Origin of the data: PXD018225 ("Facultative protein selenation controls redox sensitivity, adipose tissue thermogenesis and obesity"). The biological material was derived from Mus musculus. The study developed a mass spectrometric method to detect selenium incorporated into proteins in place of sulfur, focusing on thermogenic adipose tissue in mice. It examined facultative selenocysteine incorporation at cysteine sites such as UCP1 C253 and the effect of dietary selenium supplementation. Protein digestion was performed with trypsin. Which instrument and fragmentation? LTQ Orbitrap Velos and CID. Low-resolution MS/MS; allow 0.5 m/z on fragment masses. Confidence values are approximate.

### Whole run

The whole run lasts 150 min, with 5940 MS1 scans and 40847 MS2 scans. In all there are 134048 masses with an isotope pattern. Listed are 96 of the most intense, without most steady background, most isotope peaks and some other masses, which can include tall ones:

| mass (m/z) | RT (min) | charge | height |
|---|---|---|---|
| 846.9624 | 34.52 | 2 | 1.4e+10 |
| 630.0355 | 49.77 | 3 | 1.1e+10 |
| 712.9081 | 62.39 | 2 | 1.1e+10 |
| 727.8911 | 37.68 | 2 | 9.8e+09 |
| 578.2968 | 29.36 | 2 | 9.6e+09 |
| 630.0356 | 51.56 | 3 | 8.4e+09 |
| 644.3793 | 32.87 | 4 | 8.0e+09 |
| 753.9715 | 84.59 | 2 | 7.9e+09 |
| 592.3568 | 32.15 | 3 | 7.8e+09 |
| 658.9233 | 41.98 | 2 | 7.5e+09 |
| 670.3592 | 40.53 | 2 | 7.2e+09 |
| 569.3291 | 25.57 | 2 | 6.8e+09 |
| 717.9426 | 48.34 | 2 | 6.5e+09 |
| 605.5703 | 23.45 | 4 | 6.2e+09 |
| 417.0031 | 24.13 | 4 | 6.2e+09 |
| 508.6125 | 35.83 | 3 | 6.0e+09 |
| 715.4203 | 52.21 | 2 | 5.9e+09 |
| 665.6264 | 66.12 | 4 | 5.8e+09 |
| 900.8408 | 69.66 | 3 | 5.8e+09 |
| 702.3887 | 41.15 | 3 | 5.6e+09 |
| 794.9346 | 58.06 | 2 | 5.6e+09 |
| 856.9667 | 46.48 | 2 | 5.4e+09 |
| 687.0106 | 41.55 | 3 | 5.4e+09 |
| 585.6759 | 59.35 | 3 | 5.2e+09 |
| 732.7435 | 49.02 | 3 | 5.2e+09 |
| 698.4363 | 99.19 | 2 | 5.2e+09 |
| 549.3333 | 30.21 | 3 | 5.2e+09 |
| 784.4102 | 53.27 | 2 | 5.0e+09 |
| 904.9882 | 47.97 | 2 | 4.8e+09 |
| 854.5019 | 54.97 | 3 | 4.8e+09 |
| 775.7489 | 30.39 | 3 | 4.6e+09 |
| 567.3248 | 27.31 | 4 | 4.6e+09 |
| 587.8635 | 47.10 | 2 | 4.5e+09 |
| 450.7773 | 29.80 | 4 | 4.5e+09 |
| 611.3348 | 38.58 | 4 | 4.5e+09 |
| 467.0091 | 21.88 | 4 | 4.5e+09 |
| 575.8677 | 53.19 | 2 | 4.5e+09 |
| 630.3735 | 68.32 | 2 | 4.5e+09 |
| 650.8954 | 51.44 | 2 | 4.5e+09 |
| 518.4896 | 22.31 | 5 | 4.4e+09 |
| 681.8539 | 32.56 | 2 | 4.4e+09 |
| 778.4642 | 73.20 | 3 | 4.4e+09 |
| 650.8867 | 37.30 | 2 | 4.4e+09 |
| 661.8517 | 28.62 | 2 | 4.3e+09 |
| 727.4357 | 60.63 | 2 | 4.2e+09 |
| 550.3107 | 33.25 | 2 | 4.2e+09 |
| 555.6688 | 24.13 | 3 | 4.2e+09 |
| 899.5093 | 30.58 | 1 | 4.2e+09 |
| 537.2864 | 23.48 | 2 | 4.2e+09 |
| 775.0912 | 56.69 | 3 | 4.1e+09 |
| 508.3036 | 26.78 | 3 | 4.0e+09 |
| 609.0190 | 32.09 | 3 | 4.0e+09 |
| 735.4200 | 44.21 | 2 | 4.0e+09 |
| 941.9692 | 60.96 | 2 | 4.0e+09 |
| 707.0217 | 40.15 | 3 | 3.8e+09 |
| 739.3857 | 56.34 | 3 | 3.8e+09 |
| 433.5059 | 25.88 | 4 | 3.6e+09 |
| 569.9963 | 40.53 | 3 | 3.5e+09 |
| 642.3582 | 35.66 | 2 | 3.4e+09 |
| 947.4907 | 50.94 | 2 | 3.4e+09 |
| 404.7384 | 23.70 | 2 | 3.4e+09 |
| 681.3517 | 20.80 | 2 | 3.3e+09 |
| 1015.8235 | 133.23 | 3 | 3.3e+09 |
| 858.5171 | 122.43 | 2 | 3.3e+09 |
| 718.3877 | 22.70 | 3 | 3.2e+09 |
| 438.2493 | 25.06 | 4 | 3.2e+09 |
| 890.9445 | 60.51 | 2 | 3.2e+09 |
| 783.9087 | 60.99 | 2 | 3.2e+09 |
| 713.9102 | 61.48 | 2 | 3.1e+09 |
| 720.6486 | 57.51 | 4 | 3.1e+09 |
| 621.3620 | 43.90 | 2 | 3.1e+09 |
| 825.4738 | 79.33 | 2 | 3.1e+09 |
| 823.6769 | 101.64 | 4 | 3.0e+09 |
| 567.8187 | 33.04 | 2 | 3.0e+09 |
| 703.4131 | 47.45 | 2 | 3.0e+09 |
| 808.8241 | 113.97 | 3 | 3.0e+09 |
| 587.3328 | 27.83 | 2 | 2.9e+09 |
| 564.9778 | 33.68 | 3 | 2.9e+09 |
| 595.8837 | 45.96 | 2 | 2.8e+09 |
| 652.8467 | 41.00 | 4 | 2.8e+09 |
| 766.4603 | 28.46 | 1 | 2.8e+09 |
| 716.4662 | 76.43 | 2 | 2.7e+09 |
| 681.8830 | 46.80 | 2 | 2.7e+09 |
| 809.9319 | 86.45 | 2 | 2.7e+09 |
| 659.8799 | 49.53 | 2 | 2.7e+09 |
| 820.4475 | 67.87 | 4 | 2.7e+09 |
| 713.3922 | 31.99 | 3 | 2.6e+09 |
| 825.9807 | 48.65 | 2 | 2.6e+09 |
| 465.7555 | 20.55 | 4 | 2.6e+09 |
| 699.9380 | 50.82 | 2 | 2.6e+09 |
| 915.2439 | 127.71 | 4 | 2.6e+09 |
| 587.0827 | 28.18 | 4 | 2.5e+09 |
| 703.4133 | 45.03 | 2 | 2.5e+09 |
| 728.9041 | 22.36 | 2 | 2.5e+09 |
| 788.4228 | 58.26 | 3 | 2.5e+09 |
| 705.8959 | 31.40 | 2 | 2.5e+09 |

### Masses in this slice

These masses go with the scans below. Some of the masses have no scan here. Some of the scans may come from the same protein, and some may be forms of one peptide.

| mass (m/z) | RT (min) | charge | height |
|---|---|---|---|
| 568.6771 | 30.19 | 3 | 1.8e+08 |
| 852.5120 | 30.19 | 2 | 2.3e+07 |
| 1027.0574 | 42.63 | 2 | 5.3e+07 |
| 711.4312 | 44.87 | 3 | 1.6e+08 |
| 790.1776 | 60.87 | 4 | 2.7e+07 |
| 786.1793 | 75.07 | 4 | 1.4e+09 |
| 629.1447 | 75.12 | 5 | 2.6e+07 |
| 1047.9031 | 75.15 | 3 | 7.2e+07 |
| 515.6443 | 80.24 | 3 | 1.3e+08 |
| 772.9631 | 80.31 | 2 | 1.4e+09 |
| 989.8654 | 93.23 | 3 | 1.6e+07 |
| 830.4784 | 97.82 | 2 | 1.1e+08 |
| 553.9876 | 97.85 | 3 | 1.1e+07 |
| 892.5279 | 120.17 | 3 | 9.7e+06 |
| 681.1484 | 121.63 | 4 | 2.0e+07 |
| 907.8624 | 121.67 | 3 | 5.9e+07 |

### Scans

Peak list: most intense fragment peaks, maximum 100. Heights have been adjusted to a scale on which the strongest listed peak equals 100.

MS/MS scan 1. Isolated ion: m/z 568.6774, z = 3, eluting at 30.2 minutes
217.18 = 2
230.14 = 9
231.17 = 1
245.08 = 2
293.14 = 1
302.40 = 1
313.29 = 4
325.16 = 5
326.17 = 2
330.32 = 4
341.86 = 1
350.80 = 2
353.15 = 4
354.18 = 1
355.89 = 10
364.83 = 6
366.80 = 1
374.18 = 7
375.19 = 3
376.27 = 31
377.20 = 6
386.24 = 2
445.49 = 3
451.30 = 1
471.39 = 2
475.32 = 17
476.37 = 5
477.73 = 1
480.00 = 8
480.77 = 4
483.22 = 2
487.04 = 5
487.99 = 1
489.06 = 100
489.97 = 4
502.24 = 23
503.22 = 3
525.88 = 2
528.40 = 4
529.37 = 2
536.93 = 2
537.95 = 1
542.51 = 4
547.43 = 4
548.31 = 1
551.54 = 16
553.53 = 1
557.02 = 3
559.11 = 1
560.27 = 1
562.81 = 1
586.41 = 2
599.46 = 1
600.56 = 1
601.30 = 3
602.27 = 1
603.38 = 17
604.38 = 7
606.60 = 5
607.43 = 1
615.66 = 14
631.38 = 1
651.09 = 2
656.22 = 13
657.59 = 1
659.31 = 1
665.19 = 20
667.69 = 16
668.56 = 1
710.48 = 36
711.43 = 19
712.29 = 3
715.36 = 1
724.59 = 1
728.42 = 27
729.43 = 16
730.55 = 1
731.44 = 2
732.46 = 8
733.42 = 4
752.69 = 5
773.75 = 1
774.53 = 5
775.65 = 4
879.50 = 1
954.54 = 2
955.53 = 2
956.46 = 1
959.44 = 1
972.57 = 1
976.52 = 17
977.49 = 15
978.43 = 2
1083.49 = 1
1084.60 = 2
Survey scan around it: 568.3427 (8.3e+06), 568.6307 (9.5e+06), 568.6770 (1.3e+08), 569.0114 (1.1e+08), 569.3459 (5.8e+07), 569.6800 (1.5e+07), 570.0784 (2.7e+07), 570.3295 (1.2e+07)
Best hit: EAGLK(tmt)PFEQVK(tmt)
Probability correct: 99%
Source protein: Long-chain-fatty-acid--CoA ligase 1 (Acsl1, P41216)
Peak labels:
376.27  y1
475.32  y2
603.38  y3
732.46  y4
976.52  y6
489.06  y6 2+
667.69  y7 2+
752.69  y9 2+
502.24  y9 3+
728.42  b5
364.83  b5 2+
551.54  b8 2+
615.66  b9 2+
665.19  b10 2+
480.00  y6-H2O 2+
353.15  b4-H2O
710.48  b5-H2O
355.89  b5-H2O 2+
230.14  a3
354.18  b4-H2O isotope
377.20  y1 isotope
476.37  y2 isotope
604.38  y3 isotope
711.43  b5-H2O isotope
729.43  b5 isotope
733.42  y4 isotope

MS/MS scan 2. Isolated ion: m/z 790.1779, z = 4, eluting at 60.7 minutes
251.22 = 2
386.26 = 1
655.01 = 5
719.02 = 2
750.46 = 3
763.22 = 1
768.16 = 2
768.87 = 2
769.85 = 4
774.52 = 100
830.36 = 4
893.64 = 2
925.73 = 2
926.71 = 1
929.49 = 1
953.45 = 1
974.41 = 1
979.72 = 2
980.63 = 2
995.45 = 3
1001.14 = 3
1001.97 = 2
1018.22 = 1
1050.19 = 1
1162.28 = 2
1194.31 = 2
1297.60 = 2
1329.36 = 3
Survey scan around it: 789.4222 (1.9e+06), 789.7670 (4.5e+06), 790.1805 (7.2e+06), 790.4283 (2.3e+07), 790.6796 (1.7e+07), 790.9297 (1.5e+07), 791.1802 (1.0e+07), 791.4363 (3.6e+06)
Best hit: (tmt)-ALK(tmt)PPC(nem)DLSM(ox)QSVEIAGTTDGIRR
Probability correct: 90%
Source protein: Long-chain-fatty-acid--CoA ligase 1 (Acsl1, P41216)
Peak labels:
925.73  y17 2+
655.01  b7 2+
1329.36  b20 2+
995.45  b23 3+

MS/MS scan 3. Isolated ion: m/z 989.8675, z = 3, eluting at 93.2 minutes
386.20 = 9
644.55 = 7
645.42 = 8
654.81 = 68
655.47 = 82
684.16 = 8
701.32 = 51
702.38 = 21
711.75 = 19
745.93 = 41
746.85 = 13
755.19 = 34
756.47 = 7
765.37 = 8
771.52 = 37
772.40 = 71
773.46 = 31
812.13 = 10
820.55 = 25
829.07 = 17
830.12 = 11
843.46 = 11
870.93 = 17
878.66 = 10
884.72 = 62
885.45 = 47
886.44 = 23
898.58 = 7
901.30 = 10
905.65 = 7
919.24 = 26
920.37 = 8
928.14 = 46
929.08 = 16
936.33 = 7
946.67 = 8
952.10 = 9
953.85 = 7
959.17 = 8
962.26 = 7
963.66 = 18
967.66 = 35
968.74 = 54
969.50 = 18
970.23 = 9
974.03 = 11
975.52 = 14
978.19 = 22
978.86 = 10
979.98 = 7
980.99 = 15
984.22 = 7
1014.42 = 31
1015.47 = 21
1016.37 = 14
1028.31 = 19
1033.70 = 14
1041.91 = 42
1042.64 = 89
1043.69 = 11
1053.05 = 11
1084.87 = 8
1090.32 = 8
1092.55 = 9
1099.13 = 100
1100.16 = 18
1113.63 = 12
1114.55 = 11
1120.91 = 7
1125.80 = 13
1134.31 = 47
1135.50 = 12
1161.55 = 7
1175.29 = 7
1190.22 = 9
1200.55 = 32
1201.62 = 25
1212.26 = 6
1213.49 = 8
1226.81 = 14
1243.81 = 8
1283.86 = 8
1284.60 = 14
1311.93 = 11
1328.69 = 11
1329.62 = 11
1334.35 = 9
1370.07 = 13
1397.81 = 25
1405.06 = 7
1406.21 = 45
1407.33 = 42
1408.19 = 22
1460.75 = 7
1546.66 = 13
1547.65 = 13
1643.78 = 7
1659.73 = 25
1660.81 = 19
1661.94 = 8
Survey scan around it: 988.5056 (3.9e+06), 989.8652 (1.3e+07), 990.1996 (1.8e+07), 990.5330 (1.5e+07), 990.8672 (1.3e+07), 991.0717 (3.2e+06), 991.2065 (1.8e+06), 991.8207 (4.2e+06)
Best hit: (tmt)-ALK(tmt)PPC(nem)DLSMQSVEIAGTTD(-h2o)GIR
Probability correct: 50%
Other possibilities: (tmt)-ALK(tmt)PPC(nem)DLSMQSVEIAGTT(-h2o)DGIR (prob. 20%); (tmt)-ALK(tmt)PPC(nem)DLSMQSVEIAGT(-h2o)TDGIR (prob. 15%)
The site of the modification is ambiguous.
Source protein: Long-chain-fatty-acid--CoA ligase 1 (Acsl1, P41216)
Peak labels, taking the likeliest candidate:
701.32  y7
772.40  y8
885.45  y9
1014.42  y10
1113.63  y11
1200.55  y12
1328.69  y13
1546.66  y15
1659.73  y16
1099.13  y20 2+
1334.35  y22 2+
771.52  b3
654.81  b7 2+
755.19  b9 2+
820.55  b10 2+
884.72  b11 2+
928.14  b12 2+
1041.91  b14 2+
1134.31  b16 2+
968.74  b13-H2O 2+
386.20  a2 or b3 2+
702.38  y7 isotope
773.46  y8 isotope
886.44  y9 isotope
1015.47  y10 isotope
1201.62  y12 isotope
1329.62  y13 isotope
1547.65  y15 isotope
1660.81  y16 isotope

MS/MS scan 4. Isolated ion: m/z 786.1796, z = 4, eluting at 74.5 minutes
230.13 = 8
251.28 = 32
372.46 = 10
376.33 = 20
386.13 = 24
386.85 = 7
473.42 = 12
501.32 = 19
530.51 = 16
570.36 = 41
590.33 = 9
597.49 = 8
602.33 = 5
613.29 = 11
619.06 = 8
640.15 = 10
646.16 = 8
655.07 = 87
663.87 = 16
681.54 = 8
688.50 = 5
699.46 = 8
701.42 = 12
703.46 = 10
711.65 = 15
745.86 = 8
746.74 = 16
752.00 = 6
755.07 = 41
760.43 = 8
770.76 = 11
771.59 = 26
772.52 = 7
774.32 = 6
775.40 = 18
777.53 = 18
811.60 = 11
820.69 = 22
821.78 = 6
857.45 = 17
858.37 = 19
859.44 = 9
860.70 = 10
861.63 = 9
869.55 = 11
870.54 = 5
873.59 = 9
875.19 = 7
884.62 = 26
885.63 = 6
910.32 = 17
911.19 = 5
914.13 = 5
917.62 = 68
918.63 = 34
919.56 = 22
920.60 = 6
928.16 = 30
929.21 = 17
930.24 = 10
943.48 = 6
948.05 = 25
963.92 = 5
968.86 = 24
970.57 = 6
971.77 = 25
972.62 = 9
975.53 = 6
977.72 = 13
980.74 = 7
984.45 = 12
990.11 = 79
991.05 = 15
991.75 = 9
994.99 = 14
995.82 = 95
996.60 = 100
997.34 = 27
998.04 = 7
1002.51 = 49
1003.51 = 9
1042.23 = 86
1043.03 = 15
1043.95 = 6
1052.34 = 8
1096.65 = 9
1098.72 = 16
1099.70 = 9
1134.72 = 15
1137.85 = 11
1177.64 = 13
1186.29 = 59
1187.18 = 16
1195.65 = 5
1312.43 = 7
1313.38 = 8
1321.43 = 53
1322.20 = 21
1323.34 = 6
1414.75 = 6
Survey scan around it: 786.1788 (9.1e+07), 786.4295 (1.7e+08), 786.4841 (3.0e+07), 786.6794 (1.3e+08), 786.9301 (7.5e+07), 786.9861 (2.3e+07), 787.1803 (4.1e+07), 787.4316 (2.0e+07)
Relative to scan 2, the neutral mass is about 15.99 Da lighter. Shared peaks include that scan's b7 2+. Shifted by that mass, divided by the ion's charge: that scan's b20 2+ to 1321.43, b23 3+ to 990.11, y17 2+ to 917.62.
Best hit: (tmt)-ALK(tmt)PPC(nem)DLSMQSVEIAGTTDGIRR
Probability correct: 99%
Source protein: Long-chain-fatty-acid--CoA ligase 1 (Acsl1, P41216)
Peak labels:
501.32  y4
251.28  y4 2+
530.51  y10 2+
752.00  y14 2+
917.62  y17 2+
1137.85  y20 2+
1186.29  y21 2+
910.32  y22 3+
948.05  y23 3+
771.59  b3
597.49  b6 2+
655.07  b7 2+
711.65  b8 2+
755.07  b9 2+
820.69  b10 2+
884.62  b11 2+
928.16  b12 2+
977.72  b13 2+
1042.23  b14 2+
1098.72  b15 2+
1321.43  b20 2+
990.11  b23 3+
699.46  y6-H2O
857.45  y8-H2O
858.37  y8-NH3
772.52  b3 isotope
859.44  y8-NH3 isotope

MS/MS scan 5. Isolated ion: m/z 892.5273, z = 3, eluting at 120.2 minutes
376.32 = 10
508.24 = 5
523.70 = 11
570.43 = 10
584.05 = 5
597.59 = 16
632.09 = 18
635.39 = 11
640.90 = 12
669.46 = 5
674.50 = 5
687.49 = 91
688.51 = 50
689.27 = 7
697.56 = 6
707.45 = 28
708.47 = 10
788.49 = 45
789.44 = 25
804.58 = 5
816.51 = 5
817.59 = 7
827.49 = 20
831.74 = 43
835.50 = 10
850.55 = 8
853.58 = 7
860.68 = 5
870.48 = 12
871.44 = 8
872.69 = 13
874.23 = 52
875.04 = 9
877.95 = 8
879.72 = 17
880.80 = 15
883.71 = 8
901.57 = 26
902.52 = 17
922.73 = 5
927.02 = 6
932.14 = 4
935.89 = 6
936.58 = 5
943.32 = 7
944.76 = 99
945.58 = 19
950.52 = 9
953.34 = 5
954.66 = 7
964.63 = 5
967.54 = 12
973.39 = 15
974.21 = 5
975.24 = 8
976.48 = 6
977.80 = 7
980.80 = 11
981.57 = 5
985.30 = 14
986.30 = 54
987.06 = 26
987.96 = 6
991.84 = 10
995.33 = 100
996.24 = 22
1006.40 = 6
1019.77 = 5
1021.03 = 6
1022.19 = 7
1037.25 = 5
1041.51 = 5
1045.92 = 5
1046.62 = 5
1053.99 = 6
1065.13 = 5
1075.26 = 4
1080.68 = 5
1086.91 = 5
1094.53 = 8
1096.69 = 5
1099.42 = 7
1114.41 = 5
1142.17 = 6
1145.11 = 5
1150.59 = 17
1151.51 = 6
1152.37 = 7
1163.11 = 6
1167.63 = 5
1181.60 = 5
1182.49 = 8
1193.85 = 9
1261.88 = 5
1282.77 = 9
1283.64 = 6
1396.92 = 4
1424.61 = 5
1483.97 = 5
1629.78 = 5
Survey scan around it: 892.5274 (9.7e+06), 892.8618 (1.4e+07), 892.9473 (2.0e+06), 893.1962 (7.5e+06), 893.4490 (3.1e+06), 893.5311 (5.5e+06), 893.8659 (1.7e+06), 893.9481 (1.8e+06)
Best hit: unknown

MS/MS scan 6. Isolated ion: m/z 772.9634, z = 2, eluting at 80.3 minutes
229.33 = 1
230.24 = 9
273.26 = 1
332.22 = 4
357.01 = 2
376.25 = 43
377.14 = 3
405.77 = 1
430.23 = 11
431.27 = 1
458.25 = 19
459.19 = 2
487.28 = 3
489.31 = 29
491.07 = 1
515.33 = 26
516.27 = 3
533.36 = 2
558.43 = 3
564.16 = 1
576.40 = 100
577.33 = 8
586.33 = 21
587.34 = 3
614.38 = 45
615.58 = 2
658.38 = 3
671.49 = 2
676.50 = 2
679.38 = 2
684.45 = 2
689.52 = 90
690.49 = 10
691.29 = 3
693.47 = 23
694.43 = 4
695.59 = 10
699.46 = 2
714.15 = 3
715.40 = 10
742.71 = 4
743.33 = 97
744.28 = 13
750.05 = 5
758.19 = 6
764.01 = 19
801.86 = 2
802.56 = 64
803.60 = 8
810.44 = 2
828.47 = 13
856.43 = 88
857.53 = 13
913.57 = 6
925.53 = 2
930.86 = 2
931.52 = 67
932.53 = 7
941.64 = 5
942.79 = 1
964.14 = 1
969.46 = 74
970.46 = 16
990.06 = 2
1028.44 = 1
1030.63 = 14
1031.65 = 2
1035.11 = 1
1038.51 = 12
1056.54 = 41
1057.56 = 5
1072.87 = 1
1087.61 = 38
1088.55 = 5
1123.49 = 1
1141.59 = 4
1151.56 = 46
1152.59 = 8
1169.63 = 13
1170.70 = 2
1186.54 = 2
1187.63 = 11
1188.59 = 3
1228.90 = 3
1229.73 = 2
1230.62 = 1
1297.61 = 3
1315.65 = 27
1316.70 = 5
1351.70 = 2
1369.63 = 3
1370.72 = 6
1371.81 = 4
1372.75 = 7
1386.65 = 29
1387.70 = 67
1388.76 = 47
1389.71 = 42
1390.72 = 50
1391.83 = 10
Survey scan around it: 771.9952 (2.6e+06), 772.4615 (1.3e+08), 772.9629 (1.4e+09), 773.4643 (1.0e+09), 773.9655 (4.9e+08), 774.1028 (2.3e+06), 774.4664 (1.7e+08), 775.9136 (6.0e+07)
Best hit: (tmt)-C(nem)GVEIISLK(tmt)
Probability correct: 99%
Source protein: Long-chain-fatty-acid--CoA ligase 1 (Acsl1, P41216)
Peak labels:
376.25  y1
489.31  y2
576.40  y3
689.52  y4
802.56  y5
931.52  y6
1030.63  y7
1087.61  y8
458.25  b1
515.33  b2
614.38  b3
743.33  b4
856.43  b5
969.46  b6
1056.54  b7
1169.63  b8
558.43  y3-H2O
671.49  y4-H2O
913.57  y6-H2O
1038.51  b7-H2O
1151.56  b8-H2O
430.23  a1
487.28  a2
586.33  a3
828.47  a5
1141.59  a8
764.01  p-H2O 2+
377.14  y1 isotope
459.19  b1 isotope
516.27  b2 isotope
577.33  y3 isotope
615.58  b3 isotope
690.49  y4 isotope
744.28  b4 isotope
803.60  y5 isotope
857.53  b5 isotope
932.53  y6 isotope
970.46  b6 isotope
1031.65  y7 isotope
1057.56  b7 isotope
1088.55  y8 isotope
1152.59  b8-H2O isotope
1170.70  b8 isotope

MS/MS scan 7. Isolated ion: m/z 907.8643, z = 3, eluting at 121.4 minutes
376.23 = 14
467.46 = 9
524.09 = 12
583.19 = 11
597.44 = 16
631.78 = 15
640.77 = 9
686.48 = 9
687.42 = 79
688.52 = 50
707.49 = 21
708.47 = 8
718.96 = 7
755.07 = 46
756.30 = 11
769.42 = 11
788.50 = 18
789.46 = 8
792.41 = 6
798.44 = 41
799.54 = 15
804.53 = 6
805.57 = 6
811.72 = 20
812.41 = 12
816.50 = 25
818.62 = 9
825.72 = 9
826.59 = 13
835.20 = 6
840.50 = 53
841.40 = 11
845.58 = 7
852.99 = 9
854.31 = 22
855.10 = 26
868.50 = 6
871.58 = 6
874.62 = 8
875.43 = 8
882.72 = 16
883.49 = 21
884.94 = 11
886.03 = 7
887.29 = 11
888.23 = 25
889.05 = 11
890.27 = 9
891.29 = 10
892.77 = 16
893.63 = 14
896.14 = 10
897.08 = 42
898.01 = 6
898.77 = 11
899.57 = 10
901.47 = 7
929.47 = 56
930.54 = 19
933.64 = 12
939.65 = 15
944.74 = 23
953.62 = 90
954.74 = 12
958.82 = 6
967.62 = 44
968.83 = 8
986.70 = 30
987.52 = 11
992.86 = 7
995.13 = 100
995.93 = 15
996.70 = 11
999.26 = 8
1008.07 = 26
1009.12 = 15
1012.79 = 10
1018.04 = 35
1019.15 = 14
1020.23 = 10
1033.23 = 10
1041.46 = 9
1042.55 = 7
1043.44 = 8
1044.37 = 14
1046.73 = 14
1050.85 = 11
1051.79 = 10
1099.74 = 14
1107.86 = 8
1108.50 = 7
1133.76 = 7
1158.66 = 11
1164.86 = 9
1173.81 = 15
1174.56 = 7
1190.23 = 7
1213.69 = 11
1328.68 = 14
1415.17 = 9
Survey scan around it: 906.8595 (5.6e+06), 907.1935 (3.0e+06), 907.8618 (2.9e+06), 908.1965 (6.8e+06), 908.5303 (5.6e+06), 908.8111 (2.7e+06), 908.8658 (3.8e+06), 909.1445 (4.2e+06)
Best hit: (tmt)-GIAVHPELFSIDNGLLT(fo)PTLK(tmt)
Probability correct: 90%
Source protein: Long-chain-fatty-acid--CoA ligase 1 (Acsl1, P41216)
Peak labels:
376.23  y1
687.42  y4
816.50  y5
929.47  y6
1099.74  y8
1213.69  y9
1328.68  y10
1008.07  y16 2+
707.49  b5
804.53  b6
933.64  b7
467.46  b7 2+
1046.73  b8
524.09  b8 2+
597.44  b9 2+
640.77  b10 2+
755.07  b12 2+
840.50  b14 2+
897.08  b15 2+
953.62  b16 2+
1018.04  b17 2+
1173.81  b20 2+
798.44  y5-H2O
708.47  b5 isotope
799.54  y5-H2O isotope
930.54  y6 isotope

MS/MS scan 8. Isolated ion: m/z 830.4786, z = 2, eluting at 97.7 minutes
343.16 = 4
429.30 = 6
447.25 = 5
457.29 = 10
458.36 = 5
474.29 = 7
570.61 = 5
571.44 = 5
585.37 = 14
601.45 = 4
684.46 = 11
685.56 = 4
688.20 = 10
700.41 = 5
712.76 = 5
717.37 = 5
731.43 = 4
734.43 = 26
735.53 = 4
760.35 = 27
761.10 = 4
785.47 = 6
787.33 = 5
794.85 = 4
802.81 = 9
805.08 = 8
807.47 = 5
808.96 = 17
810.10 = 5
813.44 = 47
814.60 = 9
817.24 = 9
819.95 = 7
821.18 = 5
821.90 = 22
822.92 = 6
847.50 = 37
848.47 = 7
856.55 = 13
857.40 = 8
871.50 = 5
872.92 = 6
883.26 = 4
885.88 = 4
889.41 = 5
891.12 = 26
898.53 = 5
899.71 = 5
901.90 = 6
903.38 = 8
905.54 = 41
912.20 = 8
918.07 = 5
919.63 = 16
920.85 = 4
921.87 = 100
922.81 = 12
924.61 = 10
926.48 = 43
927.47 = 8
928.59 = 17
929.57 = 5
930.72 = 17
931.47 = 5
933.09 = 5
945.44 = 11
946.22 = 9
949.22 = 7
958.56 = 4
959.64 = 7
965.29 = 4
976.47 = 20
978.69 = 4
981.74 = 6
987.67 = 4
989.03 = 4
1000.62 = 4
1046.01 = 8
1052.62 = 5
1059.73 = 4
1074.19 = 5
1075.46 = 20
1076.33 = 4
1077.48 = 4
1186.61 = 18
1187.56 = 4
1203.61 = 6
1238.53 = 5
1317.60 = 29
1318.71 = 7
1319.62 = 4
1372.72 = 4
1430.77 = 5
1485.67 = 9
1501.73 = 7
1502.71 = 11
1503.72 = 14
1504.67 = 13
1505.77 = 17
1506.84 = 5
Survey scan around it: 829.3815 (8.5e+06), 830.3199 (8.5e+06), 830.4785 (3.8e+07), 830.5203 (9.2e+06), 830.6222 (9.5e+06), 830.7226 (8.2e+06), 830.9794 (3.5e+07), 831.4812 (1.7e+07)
Best hit: (tmt)-LNQVELPYWLR
Probability correct: 99%
Source protein: Phosphatidylserine decarboxylase proenzyme, mitochondrial (Pisd, Q8BSF4)
Peak labels:
474.29  y3
734.43  y5
847.50  y6
976.47  y7
1075.46  y8
1203.61  y9
1317.60  y10
343.16  b1
457.29  b2
585.37  b3
684.46  b4
813.44  b5
926.48  b6
1186.61  b8
1372.72  b9
1485.67  b10
717.37  y5-NH3
958.56  y7-H2O
429.30  a2
785.47  a5
898.53  a6
685.56  b4 isotope
735.53  y5 isotope
814.60  b5 isotope
848.47  y6 isotope
927.47  b6 isotope
1076.33  y8 isotope
1187.56  b8 isotope
1318.71  y10 isotope

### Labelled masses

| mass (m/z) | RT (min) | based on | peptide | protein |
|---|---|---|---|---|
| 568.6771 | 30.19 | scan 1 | EAGLK(tmt)PFEQVK(tmt) | Acsl1 |
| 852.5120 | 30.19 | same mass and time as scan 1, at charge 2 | EAGLK(tmt)PFEQVK(tmt) | Acsl1 |
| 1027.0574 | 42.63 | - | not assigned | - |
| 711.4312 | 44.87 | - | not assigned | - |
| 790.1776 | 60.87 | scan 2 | (tmt)-ALK(tmt)PPC(nem)DLSM(ox)QSVEIAGTTDGIRR | Acsl1 |
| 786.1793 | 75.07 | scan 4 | (tmt)-ALK(tmt)PPC(nem)DLSMQSVEIAGTTDGIRR | Acsl1 |
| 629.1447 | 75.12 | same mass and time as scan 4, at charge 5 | (tmt)-ALK(tmt)PPC(nem)DLSMQSVEIAGTTDGIRR | Acsl1 |
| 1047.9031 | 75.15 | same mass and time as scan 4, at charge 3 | (tmt)-ALK(tmt)PPC(nem)DLSMQSVEIAGTTDGIRR | Acsl1 |
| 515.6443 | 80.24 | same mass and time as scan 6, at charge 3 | (tmt)-C(nem)GVEIISLK(tmt) | Acsl1 |
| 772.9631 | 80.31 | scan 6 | (tmt)-C(nem)GVEIISLK(tmt) | Acsl1 |
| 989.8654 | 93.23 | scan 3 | (tmt)-ALK(tmt)PPC(nem)DLSMQSVEIAGTTD(-h2o)GIR (site uncertain) | Acsl1 |
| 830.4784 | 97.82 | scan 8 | (tmt)-LNQVELPYWLR | Pisd |
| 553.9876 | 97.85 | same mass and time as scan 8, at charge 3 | (tmt)-LNQVELPYWLR | Pisd |
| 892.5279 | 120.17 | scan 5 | not assigned | - |
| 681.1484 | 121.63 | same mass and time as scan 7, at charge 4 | (tmt)-GIAVHPELFSIDNGLLT(fo)PTLK(tmt) | Acsl1 |
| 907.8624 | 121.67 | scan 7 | (tmt)-GIAVHPELFSIDNGLLT(fo)PTLK(tmt) | Acsl1 |

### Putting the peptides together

- Scans 1, 2, 3, 4, 6 and 7: 5 peptides of Long-chain-fatty-acid--CoA ligase 1 (Acsl1, P41216). These scans cover residues 50-73, 242-250 and 645-676 of its 699 residues.